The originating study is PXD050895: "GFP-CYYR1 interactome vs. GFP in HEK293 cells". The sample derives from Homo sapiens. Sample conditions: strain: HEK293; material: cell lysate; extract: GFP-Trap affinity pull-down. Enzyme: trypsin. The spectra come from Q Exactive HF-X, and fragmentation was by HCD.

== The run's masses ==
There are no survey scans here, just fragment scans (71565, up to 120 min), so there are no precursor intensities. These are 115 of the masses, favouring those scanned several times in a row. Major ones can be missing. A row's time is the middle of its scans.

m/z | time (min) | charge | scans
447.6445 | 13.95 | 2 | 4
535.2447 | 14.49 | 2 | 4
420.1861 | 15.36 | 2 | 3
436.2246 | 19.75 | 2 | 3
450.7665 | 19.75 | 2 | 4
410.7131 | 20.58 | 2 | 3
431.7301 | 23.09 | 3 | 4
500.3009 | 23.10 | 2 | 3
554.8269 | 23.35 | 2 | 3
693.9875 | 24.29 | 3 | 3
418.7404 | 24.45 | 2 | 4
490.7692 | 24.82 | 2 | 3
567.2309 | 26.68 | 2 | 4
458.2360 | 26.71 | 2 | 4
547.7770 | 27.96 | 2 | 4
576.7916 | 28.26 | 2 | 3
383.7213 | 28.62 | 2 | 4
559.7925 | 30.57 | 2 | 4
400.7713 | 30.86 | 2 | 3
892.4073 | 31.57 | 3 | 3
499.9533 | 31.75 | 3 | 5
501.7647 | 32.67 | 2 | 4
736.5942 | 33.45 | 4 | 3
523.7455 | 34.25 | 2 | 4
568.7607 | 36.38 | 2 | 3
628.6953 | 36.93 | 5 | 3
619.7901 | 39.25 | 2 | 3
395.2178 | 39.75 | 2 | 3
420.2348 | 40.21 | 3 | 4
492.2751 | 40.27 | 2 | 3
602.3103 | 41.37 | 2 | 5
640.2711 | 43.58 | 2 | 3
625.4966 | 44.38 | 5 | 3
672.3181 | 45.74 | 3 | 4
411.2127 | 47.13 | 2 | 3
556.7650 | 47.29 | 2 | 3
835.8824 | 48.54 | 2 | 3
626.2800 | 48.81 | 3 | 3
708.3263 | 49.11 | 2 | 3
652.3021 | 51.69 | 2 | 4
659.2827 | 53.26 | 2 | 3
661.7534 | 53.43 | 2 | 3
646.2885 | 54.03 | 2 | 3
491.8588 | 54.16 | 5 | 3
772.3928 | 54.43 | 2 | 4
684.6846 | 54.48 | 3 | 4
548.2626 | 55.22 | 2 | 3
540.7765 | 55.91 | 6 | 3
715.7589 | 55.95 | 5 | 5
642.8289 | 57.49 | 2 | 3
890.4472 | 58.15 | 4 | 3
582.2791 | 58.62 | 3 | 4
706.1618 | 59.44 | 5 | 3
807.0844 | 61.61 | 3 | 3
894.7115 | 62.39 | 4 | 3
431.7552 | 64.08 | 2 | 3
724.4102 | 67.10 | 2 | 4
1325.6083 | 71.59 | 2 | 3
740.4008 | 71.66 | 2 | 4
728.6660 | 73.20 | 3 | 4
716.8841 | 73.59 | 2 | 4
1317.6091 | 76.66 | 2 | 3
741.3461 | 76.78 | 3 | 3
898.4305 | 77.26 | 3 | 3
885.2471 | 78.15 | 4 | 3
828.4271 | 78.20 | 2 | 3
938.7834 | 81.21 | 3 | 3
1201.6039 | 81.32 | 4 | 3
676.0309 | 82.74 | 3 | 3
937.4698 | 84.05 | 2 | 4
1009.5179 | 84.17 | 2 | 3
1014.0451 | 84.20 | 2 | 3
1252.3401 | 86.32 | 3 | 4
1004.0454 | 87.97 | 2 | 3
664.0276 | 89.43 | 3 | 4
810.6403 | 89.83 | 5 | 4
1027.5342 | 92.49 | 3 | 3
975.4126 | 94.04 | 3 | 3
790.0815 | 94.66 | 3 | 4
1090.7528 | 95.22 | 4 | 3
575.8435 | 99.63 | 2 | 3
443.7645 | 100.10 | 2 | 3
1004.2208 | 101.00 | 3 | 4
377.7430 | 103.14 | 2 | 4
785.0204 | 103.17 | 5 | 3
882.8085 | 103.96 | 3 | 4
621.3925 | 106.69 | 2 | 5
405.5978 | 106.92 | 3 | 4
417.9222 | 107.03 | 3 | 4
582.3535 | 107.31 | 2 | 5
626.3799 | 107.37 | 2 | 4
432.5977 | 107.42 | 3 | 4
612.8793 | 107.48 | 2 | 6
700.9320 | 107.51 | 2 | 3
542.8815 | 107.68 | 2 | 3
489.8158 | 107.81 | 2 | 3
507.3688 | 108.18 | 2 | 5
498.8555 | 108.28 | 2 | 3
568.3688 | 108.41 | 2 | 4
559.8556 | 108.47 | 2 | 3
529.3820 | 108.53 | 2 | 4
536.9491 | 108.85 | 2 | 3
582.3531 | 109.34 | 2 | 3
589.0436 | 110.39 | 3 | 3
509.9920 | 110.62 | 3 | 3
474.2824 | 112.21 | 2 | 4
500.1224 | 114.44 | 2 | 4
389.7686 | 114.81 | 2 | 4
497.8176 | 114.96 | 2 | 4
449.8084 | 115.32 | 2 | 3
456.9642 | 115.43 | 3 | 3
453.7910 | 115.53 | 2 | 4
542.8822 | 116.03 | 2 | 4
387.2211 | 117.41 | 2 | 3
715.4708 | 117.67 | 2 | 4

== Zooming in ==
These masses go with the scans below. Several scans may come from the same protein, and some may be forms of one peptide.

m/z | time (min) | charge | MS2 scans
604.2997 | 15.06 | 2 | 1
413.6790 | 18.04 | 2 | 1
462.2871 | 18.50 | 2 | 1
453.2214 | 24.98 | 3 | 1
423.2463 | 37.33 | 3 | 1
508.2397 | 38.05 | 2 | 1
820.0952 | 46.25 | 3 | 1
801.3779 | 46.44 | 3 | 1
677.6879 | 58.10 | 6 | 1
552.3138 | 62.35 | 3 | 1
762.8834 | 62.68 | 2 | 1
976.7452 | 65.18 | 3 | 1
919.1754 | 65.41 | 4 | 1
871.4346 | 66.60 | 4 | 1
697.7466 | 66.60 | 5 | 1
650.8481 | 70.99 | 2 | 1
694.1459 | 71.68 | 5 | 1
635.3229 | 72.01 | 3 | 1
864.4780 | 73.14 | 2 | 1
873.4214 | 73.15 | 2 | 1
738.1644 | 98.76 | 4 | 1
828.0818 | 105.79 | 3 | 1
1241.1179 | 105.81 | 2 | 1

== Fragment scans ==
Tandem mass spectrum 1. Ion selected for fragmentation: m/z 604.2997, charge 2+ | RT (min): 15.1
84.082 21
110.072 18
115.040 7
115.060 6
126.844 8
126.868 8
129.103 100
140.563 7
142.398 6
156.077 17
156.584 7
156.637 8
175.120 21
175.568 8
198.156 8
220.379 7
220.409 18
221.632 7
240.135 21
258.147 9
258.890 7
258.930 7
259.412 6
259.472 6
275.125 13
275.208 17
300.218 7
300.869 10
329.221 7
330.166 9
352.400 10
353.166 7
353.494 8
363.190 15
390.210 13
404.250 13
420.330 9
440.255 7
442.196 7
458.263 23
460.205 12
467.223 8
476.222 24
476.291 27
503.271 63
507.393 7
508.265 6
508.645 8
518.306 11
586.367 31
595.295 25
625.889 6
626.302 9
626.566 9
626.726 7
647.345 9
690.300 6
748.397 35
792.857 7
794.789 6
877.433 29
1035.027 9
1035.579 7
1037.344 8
First choice: SDKETEKGASR
ID confidence: 99%
Interpreted peaks:
ion	m/z
imm. K-NH3	84.082
y1	175.120
y4	390.210
b4-H2O	442.196
b4	460.205
y9++	503.271
y5	518.306
precursor-H2O++	595.295
y6	647.345
b6	690.300
y7	748.397
y8	877.433

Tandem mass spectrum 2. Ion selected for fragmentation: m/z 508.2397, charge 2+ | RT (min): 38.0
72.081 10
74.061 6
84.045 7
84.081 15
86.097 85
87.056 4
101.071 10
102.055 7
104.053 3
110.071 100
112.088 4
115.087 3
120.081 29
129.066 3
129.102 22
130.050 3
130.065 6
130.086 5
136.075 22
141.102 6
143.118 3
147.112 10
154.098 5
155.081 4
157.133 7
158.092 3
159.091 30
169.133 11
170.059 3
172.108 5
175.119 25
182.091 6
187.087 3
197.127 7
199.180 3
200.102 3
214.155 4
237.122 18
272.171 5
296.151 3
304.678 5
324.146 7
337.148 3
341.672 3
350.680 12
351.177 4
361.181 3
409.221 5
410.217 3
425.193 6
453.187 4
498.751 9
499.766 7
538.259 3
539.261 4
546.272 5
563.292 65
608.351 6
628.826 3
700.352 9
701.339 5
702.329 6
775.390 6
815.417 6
First choice: [+42.0106]-SWHPQYR
ID confidence: 95%
Interpreted peaks:
ion	m/z
imm. Q-NH3	84.045
imm. Q	101.071
a1	102.055
imm. H	110.071
imm. R-NH3	112.088
b1	130.050
imm. Y	136.075
y1-NH3	158.092
imm. W	159.091
y1	175.119
internal WH-CO	296.151
internal WH	324.146
y5++	350.680
a3	425.193
b3	453.187
y4-NH3	546.272
y4	563.292
y5	700.352

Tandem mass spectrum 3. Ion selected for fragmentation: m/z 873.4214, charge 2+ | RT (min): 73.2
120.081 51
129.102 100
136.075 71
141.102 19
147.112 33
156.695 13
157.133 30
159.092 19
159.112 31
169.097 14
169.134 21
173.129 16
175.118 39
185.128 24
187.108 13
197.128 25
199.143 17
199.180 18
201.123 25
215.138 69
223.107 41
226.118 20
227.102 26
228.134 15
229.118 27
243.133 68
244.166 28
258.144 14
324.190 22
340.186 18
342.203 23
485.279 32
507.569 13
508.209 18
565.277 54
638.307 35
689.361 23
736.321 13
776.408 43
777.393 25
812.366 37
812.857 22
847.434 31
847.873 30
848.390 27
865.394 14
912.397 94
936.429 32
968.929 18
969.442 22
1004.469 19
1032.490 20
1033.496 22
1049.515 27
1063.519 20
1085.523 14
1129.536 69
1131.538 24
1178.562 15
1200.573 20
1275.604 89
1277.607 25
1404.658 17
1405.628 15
First choice: EIVEPELSIEVCEEK
ID confidence: 90%
Interpreted peaks:
ion	m/z
y1-H2O	129.102
y1	147.112
a2	215.138
b2	243.133
y2-H2O	258.144
b3-H2O	324.190
internal PEL	340.186
b3	342.203
y4	508.209
y11++	638.307
y6	736.321
y8	936.429
y9-NH3	1032.490
y9-NH3 iso1	1033.496
y9	1049.515
y10	1178.562
y11	1275.604
y12	1404.658

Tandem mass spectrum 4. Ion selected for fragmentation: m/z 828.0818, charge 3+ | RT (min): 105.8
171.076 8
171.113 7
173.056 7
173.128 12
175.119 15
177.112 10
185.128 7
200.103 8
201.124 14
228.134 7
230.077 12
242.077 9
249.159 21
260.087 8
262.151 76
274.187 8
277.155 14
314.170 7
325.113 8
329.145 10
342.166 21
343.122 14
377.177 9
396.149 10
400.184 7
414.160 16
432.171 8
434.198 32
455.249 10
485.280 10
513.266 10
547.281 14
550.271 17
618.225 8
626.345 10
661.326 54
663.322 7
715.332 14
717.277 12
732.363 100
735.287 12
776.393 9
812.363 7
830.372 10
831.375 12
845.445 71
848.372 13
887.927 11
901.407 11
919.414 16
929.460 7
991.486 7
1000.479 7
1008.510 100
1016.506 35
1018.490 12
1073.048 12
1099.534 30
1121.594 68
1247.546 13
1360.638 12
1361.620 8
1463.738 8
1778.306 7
First choice: DGSTATCVLAVDNILYIANLGDSR as its M+1 isotope
ID confidence: 99%
Interpreted peaks:
ion	m/z
internal AV	171.113
b2	173.056
y1	175.119
internal LA	185.128
internal NI	228.134
internal DN	230.077
b3-H2O	242.077
internal LY-CO	249.159
b3	260.087
y2	262.151
internal LY	277.155
internal VDN	329.145
b4-H2O	343.122
y3	377.177
internal AVDN	400.184
b5-H2O	414.160
b5	432.171
y4	434.198
y5	547.281
b7-H2O	618.225
y6	661.326
y7-NH3	715.332
b8-H2O	717.277
y7	732.363
b8	735.287
b9-H2O	830.372
b9-H2O iso1	831.375
y8	845.445
b9	848.372
b10-H2O	901.407
b10	919.414
y9-NH3	991.486
b11-H2O	1000.479
y9	1008.510
b11	1018.490
y10	1121.594
b13	1247.546
b14	1360.638
y13	1463.738

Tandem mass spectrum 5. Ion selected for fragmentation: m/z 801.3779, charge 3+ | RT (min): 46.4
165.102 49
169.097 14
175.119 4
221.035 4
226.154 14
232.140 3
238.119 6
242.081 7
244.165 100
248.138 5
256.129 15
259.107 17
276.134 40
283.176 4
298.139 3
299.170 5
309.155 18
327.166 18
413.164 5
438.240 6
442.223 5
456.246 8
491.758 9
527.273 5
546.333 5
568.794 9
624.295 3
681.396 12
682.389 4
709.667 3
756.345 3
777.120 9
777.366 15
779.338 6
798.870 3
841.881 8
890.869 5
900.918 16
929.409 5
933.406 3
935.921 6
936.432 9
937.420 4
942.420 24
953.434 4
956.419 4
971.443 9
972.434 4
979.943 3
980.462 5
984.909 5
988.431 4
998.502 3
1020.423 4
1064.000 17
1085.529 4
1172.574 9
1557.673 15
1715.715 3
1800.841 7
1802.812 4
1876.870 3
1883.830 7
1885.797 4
First choice: FQPASAPAEDCISSSTEPKPDPK
ID confidence: 90%
Interpreted peaks:
ion	m/z
internal PA	169.097
y2-H2O	226.154
internal PAS-H2O	238.119
y2	244.165
a2	248.138
internal PAS	256.129
b2-NH3	259.107
b2	276.134
internal PAE	298.139
internal PASA	327.166
internal PAED	413.164
y4-H2O	438.240
y4	456.246
y6	681.396
y21+++	709.667
y17++	900.918
y18++	936.432
y19-NH3++	971.443
y19++	979.943
y9	998.502
y21++	1064.000
y10	1085.529
y11	1172.574
y17	1800.841

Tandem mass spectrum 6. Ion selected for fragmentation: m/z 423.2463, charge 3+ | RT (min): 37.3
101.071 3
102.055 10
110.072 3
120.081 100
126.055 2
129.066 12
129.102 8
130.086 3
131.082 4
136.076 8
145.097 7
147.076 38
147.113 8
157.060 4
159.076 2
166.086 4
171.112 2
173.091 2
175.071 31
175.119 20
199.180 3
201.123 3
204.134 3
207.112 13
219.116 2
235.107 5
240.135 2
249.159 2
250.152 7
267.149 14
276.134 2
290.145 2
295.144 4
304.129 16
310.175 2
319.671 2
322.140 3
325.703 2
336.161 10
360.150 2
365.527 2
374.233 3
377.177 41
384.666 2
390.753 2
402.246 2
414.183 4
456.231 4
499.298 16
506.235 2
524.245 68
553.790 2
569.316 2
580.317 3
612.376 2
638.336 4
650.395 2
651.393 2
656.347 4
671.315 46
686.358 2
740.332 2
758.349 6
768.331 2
First choice: RQGNLSLPLNR
ID confidence: 90%
Interpreted peaks:
ion	m/z
imm. Q	101.071
y1	175.119
y4++	250.152
b6-H2O++	319.671
y3	402.246
b4	456.231
y4	499.298
b5	569.316
y5	612.376
b6-H2O	638.336
b6	656.347
Looks chimeric with: SSFFSDR (2+), giving b2 175.071, y2 290.145, b3 322.140, y3 377.177, y4 524.245, y5 671.315, y6 758.349

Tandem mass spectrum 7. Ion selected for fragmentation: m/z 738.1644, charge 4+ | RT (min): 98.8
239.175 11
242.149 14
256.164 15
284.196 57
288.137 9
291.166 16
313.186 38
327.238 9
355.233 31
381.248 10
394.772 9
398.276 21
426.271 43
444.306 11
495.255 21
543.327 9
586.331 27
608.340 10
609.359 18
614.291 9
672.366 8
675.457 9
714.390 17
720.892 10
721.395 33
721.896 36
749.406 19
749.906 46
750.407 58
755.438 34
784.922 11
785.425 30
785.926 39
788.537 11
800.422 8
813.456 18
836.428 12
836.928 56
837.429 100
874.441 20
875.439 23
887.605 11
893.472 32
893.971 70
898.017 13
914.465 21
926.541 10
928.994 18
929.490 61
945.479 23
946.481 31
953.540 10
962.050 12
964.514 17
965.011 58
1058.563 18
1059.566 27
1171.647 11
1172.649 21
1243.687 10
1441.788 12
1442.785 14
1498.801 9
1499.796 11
First choice: SRSVIEQGGIQTVDQLIKELPELLQR
ID confidence: 90%
Interpreted peaks:
ion	m/z
b5	543.327
b6	672.366
y6	755.438
b7	800.422
y15++	898.017
b9	914.465
y16-NH3++	953.540
y16++	962.050
Looks chimeric with: GLIAAICAGPTALLAHEIGFGSK (3+), giving b3 284.196, y3 291.166, b4 355.233, b5 426.271, y5 495.255, y6 608.340, y8 874.441, y9 945.479, y10 1058.563, y11 1171.647

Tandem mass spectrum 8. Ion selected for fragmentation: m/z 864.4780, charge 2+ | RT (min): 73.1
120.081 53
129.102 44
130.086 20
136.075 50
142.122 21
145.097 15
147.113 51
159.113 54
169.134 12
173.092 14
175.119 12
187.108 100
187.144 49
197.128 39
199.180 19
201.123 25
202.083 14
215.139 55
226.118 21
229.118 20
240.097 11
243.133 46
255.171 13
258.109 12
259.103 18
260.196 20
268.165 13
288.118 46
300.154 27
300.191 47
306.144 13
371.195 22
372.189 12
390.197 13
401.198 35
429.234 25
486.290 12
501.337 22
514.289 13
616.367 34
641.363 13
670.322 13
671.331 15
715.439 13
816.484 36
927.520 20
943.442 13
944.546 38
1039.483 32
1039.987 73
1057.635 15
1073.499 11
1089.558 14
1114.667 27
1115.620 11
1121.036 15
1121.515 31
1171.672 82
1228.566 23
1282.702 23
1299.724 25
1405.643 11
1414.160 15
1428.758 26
First choice: SVIEQGGIQTVDQLIK
ID confidence: 99%
Interpreted peaks:
ion	m/z
y1-H2O	129.102
y1-NH3	130.086
y1	147.113
a2	159.113
b2	187.108
internal TV	201.123
internal IE-CO	215.139
internal EQ-H2O	240.097
internal IE	243.133
internal EQ	258.109
y2	260.196
b3	300.191
internal IEQ	371.195
b4	429.234
y4	501.337
y5	616.367
y12-H2O++	641.363
b7	671.331
y6	715.439
y7	816.484
y8-NH3	927.520
y8	944.546
y9	1057.635
y10	1114.667
y11	1171.672
y12-NH3	1282.702
y12	1299.724
y13	1428.758

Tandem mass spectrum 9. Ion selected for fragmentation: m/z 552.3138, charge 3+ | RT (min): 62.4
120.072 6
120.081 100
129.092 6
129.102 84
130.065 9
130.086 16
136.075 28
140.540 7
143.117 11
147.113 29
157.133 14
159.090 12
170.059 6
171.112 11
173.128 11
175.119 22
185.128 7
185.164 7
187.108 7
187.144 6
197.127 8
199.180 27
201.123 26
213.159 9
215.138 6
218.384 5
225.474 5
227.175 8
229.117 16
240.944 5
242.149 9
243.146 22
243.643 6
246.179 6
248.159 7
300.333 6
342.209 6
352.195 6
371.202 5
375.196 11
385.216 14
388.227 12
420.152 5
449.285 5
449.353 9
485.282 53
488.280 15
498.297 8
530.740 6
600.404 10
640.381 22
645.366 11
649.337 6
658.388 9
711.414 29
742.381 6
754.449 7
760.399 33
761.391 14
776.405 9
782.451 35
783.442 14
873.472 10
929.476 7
First choice: VVRDVAAALDFLHTK
ID confidence: 99%
Interpreted peaks:
ion	m/z
imm. F	120.081
y1-H2O	129.102
y1-NH3	130.086
y1	147.113
internal VAA	242.149
y2	248.159
internal LHT	352.195
internal VRD	371.202
y3	385.216
y4	498.297
b6	640.381
y5	645.366
b7	711.414
y6-H2O	742.381
a8	754.449
y6	760.399
b8	782.451
y7	873.472

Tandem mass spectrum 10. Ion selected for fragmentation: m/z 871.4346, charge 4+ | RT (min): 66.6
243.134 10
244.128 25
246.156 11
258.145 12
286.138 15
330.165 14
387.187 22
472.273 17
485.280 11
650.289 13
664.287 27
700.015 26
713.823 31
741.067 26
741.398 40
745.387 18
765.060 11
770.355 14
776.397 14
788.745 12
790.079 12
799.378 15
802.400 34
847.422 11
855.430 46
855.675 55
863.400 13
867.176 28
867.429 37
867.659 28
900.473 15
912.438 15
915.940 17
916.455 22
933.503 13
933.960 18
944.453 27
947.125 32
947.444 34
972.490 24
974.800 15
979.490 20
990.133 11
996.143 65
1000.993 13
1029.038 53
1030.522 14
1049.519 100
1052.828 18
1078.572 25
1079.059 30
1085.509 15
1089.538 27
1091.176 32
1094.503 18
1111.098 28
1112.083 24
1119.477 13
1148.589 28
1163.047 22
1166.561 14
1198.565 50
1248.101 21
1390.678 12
First choice: KGEREEM[+15.9949]QDAHVILNDITEECRPPSSLITR
ID confidence: 60%
Interpreted peaks:
ion	m/z
b11++	664.287
b12++	713.823
y20+++	765.060
b13++	770.355
y21+++	788.745
precursor-CH4SO++++	855.430
precursor-CH4SO++++ iso1	855.675
precursor-NH3++++	867.176
precursor-NH3++++ iso1	867.429
y16++	915.940
y17++	972.490
y18++	1029.038
y19++	1078.572
b9	1119.477

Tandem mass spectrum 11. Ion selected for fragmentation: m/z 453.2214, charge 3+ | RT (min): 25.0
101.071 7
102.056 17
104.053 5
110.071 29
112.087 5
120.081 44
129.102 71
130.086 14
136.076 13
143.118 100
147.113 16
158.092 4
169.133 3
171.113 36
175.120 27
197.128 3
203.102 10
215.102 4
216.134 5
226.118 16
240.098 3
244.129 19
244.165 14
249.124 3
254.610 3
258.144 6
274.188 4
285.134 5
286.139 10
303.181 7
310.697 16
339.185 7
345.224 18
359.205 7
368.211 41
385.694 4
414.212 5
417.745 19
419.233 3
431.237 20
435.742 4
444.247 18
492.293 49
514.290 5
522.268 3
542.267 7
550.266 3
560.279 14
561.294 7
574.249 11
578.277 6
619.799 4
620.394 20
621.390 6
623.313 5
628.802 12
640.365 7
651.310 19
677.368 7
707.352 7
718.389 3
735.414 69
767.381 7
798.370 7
First choice: TTRYEFEQQR
ID confidence: 99%
Interpreted peaks:
ion	m/z
imm. Q	101.071
imm. E	102.056
imm. R-NH3	112.087
imm. F	120.081
imm. Y	136.076
y1-NH3	158.092
y1	175.120
b2	203.102
y2	303.181
b3	359.205
y3-NH3	414.212
y3	431.237
b4	522.268
y4-H2O	542.267
internal TRYE	550.266
y4	560.279
y8++	578.277
y9-H2O++	619.799
a5	623.313
y9++	628.802
b5	651.310
y5	707.352
b6	798.370

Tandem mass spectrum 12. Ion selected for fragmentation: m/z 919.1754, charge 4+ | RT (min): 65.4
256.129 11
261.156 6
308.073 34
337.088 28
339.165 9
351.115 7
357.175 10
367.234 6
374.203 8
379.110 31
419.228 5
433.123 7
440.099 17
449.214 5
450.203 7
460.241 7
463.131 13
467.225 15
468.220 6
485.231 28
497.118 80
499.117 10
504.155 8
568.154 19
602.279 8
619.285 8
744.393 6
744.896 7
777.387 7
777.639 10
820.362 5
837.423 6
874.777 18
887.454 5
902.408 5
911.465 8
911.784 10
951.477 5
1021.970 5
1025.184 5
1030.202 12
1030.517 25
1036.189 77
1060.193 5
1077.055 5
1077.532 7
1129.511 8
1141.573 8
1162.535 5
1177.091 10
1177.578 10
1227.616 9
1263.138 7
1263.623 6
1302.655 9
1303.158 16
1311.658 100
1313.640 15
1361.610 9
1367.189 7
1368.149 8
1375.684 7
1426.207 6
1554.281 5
First choice: [+42.0106]-M[+15.9949]M[+15.9949]CGAPSATQPATAETQHIADQVRSQLEEKENK
ID confidence: 90%
Interpreted peaks:
ion	m/z
internal APS	256.129
y2	261.156
internal M[+15.9949]CG	308.073
b2	337.088
internal PSAT	357.175
internal M[+15.9949]CGA	379.110
b4-CH4SO	433.123
b3	440.099
b4	497.118
b5-CH4SO	504.155
b5	568.154
y12++	744.393
y12++ iso1	744.896
y14++	837.423
y23+++	874.777
y28+++	1036.189
y18++	1077.055
y19++	1141.573
y20++	1177.091
y21++	1227.616
y22++	1263.138
y23-H2O++	1302.655
y23-NH3++	1303.158
y23++	1311.658
y24-NH3++	1367.189
y24++	1375.684
y25++	1426.207

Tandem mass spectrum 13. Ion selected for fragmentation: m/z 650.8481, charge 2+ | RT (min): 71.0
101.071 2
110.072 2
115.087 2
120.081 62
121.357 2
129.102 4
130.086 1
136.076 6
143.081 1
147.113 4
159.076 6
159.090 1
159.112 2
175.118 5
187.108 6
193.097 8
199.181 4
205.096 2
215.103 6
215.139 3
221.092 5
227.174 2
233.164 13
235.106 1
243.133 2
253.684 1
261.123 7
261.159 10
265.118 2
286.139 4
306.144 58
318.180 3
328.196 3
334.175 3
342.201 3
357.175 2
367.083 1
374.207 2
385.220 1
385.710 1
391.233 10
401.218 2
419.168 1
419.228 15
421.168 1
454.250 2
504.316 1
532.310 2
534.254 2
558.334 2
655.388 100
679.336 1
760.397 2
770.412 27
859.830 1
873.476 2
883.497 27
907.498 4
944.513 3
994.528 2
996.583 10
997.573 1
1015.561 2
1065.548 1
Compared with scan 9, the neutral mass is about 354.24 Da lighter. Recurring here: that scan's y1, y3, y6 and y7. Shifted by that mass: scan 9's b6 to 286.139 (b3 here), b7 to 357.175 (b4 here).
First choice: DVAAALDFLHTK
ID confidence: 99%
Interpreted peaks:
ion	m/z
imm. H	110.072
imm. F	120.081
y1-H2O	129.102
y1-NH3	130.086
y1	147.113
a2	187.108
b2	215.103
b3	286.139
b4	357.175
y3	385.220
y6	760.397
y7	873.476
y8	944.513
y9	1015.561

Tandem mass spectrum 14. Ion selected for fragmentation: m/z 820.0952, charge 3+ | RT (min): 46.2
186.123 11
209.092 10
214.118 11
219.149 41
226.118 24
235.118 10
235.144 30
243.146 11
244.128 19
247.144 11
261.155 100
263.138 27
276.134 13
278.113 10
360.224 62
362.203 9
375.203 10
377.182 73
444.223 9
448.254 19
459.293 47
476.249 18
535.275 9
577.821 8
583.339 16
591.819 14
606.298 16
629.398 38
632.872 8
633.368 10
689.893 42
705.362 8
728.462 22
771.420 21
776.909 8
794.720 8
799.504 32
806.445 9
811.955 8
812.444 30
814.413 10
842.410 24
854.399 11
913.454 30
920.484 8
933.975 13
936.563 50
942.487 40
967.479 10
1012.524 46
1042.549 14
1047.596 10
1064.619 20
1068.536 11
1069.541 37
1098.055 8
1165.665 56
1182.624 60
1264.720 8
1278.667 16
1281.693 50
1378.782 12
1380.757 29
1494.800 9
First choice: VFQSLPHENKPLTLSNYQTNK
ID confidence: 90%
Interpreted peaks:
ion	m/z
a2	219.149
y2-H2O	243.146
y2-NH3	244.128
b2	247.144
y2	261.155
y3	362.203
b3	375.203
b4-H2O	444.223
internal FQSL	476.249
internal PHENK	606.298
precursor-NH3+++	814.413
y7	854.399
y16-NH3++	933.975
y16++	942.487
y8	967.479
y18++	1042.549
y9	1068.536
y19-NH3++	1098.055
y11	1278.667

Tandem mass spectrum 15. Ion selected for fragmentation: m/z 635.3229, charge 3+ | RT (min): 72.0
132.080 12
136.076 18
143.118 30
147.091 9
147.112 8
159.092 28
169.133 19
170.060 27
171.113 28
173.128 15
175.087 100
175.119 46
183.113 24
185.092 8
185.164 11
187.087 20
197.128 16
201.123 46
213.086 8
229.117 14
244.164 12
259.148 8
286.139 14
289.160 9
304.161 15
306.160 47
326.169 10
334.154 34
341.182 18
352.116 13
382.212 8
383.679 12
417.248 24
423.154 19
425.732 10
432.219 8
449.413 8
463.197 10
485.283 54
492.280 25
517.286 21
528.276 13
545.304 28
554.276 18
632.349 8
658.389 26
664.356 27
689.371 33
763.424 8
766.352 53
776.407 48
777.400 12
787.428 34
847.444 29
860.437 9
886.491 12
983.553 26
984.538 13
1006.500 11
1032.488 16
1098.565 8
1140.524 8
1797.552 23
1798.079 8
First choice: unassigned

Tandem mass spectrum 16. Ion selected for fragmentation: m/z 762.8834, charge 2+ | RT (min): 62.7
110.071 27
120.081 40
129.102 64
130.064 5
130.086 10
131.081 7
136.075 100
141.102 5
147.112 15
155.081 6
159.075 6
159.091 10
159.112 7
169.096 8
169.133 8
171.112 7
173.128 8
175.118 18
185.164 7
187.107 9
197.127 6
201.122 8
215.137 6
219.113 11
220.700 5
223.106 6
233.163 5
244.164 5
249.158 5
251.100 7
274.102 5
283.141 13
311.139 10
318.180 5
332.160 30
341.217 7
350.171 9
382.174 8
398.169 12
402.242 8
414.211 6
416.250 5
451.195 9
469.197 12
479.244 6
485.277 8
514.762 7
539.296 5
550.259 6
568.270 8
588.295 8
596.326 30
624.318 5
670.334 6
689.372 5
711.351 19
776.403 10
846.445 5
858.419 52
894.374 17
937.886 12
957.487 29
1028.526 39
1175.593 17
First choice: VSYFAVFDGHGGIR
ID confidence: 99%
Interpreted peaks:
ion	m/z
imm. H	110.071
imm. F	120.081
imm. Y	136.075
a2	159.112
b2-H2O	169.096
internal AV	171.112
y1	175.118
b2	187.107
internal FA	219.113
internal SY-CO	223.106
internal SY	251.100
internal YF-CO	283.141
internal YF	311.139
internal FAV	318.180
b3-H2O	332.160
b3	350.171
internal YFA	382.174
internal SYF	398.169
y4	402.242
y9++	479.244
y10++	514.762
y5	539.296
b5-H2O	550.259
b5	568.270
y11++	588.295
y6	596.326
y7	711.351
y8	858.419
y9	957.487
y10	1028.526
y11	1175.593

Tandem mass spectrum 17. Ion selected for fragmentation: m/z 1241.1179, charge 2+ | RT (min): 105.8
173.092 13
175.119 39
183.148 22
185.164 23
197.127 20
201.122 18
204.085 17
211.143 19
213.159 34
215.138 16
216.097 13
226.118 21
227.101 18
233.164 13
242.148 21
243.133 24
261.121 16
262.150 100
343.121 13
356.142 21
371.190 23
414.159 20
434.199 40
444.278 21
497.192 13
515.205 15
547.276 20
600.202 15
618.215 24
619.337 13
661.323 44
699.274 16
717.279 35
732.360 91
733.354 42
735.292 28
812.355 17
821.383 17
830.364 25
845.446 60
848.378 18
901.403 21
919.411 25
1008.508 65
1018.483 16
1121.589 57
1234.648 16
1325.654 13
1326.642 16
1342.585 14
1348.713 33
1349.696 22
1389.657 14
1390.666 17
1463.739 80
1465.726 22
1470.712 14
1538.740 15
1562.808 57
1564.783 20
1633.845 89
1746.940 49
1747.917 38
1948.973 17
First choice: DGSTATCVLAVDNILYIANLGDSR
ID confidence: 99%
Interpreted peaks:
ion	m/z
internal TA	173.092
y1	175.119
internal VL-CO	185.164
internal VL	213.159
y2	262.150
b4-H2O	343.121
b5-H2O	414.159
y4	434.199
b6-H2O	515.205
y5	547.276
b7-H2O	618.215
y6	661.323
b8-H2O	717.279
y7	732.360
b8	735.292
b9-H2O	830.364
y8	845.446
b9	848.378
b10-H2O	901.403
b10	919.411
y9	1008.508
b11	1018.483
y10	1121.589
y12	1348.713
y13	1463.739
y14	1562.808
y15	1633.845
y16	1746.940

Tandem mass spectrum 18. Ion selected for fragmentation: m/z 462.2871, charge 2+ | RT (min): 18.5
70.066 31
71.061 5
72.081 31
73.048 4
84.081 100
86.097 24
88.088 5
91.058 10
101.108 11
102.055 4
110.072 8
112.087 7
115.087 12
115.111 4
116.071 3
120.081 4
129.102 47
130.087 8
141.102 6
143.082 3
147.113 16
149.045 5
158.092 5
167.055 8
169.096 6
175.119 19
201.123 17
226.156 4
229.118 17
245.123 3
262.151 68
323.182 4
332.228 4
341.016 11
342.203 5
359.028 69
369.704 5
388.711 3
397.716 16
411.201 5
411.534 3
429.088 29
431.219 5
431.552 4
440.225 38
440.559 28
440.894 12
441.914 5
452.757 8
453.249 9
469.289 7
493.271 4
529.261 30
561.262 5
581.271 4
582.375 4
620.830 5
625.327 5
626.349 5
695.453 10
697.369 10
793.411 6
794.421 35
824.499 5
First choice: VELIHGKK
ID confidence: 99%
Interpreted peaks:
ion	m/z
imm. V	72.081
imm. K-NH3	84.081
imm. L/I	86.097
imm. K	101.108
imm. E	102.055
imm. H	110.072
y1-H2O	129.102
y1-NH3	130.087
y1	147.113
a2	201.123
b2	229.118
y3	332.228
b3	342.203
y4	469.289
y5	582.375
y6	695.453
y7	824.499

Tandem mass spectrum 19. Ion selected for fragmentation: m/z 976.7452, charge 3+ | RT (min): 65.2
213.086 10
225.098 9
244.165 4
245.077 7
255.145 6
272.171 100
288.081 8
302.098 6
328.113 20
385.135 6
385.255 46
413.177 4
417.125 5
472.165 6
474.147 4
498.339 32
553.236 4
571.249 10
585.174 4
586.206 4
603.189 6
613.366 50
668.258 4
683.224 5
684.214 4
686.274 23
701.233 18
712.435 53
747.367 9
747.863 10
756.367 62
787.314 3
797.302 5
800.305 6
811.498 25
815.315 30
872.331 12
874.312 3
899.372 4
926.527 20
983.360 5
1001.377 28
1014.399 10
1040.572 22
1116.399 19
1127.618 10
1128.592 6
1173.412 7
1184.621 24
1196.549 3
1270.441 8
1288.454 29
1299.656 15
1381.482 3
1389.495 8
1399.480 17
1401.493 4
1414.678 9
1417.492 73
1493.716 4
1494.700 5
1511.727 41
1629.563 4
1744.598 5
First choice: HSTSGTDEGEDGDEPDDGSNDVVDLLPR
ID confidence: 99%
Interpreted peaks:
ion	m/z
internal PD	213.086
b2	225.098
internal DE	245.077
y2-NH3	255.145
y2	272.171
internal DGD	288.081
internal DEG	302.098
internal PDD	328.113
internal PDDG	385.135
y3	385.255
b4	413.177
internal EDGD	417.125
internal PDDGS	472.165
y4	498.339
b6-H2O	553.236
b6	571.249
internal PDDGSN	586.206
y5	613.366
b7-H2O	668.258
b7	686.274
y6	712.435
y14-H2O++	747.367
y14-NH3++	747.863
y14++	756.367
b8-H2O	797.302
y7	811.498
b8	815.315
b9	872.331
y8	926.527
b10-H2O	983.360
b10	1001.377
y9	1040.572
b11	1116.399
b12	1173.412
y11	1184.621
b13-H2O	1270.441
b13	1288.454
y12	1299.656
a14	1389.495
b14-H2O	1399.480
y13	1414.678
b14	1417.492
y14-H2O	1493.716
y14-NH3	1494.700
y14	1511.727
b16	1629.563
b17	1744.598

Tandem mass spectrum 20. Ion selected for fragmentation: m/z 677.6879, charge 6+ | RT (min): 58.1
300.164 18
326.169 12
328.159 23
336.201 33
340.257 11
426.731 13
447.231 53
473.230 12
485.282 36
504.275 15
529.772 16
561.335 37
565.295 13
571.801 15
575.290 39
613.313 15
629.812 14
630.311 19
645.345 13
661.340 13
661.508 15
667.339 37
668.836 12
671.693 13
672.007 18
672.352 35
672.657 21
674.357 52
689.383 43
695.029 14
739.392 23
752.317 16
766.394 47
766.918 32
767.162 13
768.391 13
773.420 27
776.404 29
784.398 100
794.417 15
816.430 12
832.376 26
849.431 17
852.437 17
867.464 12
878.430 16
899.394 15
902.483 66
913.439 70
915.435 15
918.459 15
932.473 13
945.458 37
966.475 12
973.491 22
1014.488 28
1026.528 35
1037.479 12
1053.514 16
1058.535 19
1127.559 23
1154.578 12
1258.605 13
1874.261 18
First choice: VHVGDEDFVHLRVFQSLPHENKPLTLSNYQTNKAK
ID confidence: 90%
Interpreted peaks:
ion	m/z
b3	336.201
y7++	426.731
y5	561.335
y10-NH3++	575.290
y6-NH3	672.352
y6	689.383
y18+++	695.029
y13++	739.392
b7	752.317
y7	852.437
b8	899.394
y9	1053.514

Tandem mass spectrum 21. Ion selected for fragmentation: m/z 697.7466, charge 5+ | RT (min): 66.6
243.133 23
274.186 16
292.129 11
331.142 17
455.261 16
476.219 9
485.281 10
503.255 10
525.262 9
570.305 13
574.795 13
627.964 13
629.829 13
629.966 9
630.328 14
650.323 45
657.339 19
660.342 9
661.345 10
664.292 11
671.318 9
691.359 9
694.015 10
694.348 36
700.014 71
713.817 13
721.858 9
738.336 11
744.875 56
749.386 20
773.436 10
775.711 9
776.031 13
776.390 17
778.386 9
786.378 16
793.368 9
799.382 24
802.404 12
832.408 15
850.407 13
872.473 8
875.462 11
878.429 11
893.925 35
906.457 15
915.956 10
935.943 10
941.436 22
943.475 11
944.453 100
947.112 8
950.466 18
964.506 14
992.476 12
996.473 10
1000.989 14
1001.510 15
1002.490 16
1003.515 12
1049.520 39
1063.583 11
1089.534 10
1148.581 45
First choice: KGEREEM[+15.9949]QDAHVILNDITEECRPPSSLITR as its M+2 isotope
ID confidence: 90%
Interpreted peaks:
ion	m/z
b12+++	476.219
b16+++	627.964
y11++	629.829
y11++ iso1	630.328
b11++	664.292
y12++	694.348
b12++	713.817
y13++	744.875
y7	773.436
y15-NH3++	850.407
y16++	915.956
b16++	941.436

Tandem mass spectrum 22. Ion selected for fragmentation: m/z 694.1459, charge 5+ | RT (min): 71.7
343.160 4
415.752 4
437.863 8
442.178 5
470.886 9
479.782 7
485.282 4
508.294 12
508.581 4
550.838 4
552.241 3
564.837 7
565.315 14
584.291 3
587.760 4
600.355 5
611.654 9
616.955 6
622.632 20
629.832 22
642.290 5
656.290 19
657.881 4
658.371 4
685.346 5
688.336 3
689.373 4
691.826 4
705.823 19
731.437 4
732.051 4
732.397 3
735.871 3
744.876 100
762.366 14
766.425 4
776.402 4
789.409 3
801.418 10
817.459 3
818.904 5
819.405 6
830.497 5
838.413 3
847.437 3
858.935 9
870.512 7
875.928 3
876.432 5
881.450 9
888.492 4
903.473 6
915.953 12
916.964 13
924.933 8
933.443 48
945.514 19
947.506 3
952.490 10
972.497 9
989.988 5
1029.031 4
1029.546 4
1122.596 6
First choice: KGEREEMQDAHVILNDITEECRPPSSLITR
ID confidence: 90%
Interpreted peaks:
ion	m/z
internal LND	343.160
b11+++	437.863
b12+++	470.886
b13+++	508.581
b9++	552.241
y10++	565.315
b15+++	584.291
b10++	587.760
b16+++	622.632
y11++	629.832
b11++	656.290
y12-H2O++	685.346
b12++	705.823
y13-H2O++	735.871
y13++	744.876
b13++	762.366
y14++	801.418
b14++	818.904
b14++ iso1	819.405
y15++	858.935
y8	870.512
b15++	875.928
b15++ iso1	876.432
y16++	915.953
b16-NH3++	924.933
b16++	933.443
y17++	972.497
b17++	989.988
y18++	1029.031
Looks chimeric with: HRPIGIGVQGLADAFILM[+15.9949]R (3+), giving y6 766.425, b8 830.497, y7 881.450, y8 952.490, y10 1122.596

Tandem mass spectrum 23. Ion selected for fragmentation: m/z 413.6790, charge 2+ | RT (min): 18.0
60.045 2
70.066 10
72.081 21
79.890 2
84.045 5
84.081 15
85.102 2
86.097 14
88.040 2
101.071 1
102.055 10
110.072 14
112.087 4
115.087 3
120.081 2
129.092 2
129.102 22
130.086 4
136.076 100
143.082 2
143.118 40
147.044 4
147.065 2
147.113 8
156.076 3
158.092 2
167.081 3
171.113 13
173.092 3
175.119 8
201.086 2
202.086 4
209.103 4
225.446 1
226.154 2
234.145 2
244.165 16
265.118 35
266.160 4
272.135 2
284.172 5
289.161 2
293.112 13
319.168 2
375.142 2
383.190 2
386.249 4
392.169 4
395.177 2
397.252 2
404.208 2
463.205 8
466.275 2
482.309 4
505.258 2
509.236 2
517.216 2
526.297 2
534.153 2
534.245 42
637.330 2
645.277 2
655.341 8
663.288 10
First choice: YEAACNR
ID confidence: 99%
Interpreted peaks:
ion	m/z
imm. E-H2O	84.045
imm. E	102.055
imm. R-NH3	112.087
internal AA-CO	115.087
imm. Y	136.076
internal AA	143.082
y1-NH3	158.092
internal EA-CO	173.092
y1	175.119
internal EA	201.086
a2	265.118
y2-NH3	272.135
y2	289.161
b2	293.112
y3-NH3	375.142
y3	392.169
y4	463.205
y5-NH3	517.216
y5	534.245
y6-H2O	645.277
y6	663.288

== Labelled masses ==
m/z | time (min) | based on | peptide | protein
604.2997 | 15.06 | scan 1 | SDKETEKGASR | CKAP5
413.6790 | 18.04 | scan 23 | YEAACNR | ILKAP
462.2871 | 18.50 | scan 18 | VELIHGKK | CKAP5
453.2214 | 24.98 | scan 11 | TTRYEFEQQR | NADK2
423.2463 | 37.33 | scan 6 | RQGNLSLPLNR | NADK2
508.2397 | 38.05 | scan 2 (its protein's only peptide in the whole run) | [+42.0106]-SWHPQYR | CORO2A (rests on one peptide)
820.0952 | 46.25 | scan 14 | VFQSLPHENKPLTLSNYQTNK | CSTB
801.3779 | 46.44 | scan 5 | FQPASAPAEDCISSSTEPKPDPK | CKAP5
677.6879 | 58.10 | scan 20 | VHVGDEDFVHLRVFQSLPHENKPLTLSNYQTNKAK | CSTB
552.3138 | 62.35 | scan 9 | VVRDVAAALDFLHTK | MKNK1
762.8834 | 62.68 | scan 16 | VSYFAVFDGHGGIR | ILKAP
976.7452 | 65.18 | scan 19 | HSTSGTDEGEDGDEPDDGSNDVVDLLPR | CKAP5
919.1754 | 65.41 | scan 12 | [+42.0106]-M[+15.9949]M[+15.9949]CGAPSATQPATAETQHIADQVRSQLEEKENK | CSTB
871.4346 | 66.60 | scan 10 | KGEREEM[+15.9949]QDAHVILNDITEECRPPSSLITR (uncertain) | ILKAP, if the peptide is right
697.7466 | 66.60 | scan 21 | KGEREEM[+15.9949]QDAHVILNDITEECRPPSSLITR as its M+2 isotope | ILKAP
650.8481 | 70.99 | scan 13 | DVAAALDFLHTK | MKNK1
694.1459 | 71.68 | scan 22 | KGEREEMQDAHVILNDITEECRPPSSLITR | ILKAP
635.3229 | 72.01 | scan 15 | unassigned | -
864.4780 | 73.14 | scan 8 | SVIEQGGIQTVDQLIK | PDCD6IP
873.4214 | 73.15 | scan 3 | EIVEPELSIEVCEEK | CKAP5
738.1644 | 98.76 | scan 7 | SRSVIEQGGIQTVDQLIKELPELLQR | PDCD6IP
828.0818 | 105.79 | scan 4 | DGSTATCVLAVDNILYIANLGDSR as its M+1 isotope | ILKAP
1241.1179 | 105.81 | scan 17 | DGSTATCVLAVDNILYIANLGDSR | ILKAP

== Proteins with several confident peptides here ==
- Scans 1, 3, 5, 18 and 19: 5 peptides of Cytoskeleton-associated protein 5 (CKAP5, Q14008). These scans cover residues 497-504, 581-595, 827-854, 1103-1125 and 1809-1819 of its 2032 residues.
- Scans 4, 16, 17, 21, 22 and 23: 4 peptides of Integrin-linked kinase-associated serine/threonine phosphatase 2C (ILKAP, Q9H0C8). These scans cover residues 115-158, 215-238 and 363-369 of its 392 residues. Scan 10 may belong here too.
- Scans 6 and 11: 2 peptides of NAD kinase 2, mitochondrial (NADK2, Q4G0N4). These scans cover residues 77-86 and 340-350 of its 442 residues.
- Scans 7 and 8: 2 peptides of Programmed cell death 6-interacting protein (PDCD6IP, Q8WUM4). These scans cover residues 421-446 of its 868 residues.
- Scans 9 and 13: 2 peptides of MAP kinase-interacting serine/threonine-protein kinase 1 (MKNK1, Q9BUB5). These scans cover residues 150-164 of its 465 residues.
- Scans 12, 14 and 20: 3 peptides of Cystatin-B (CSTB, P04080). These scans cover residues 1-33 and 57-91 of its 98 residues.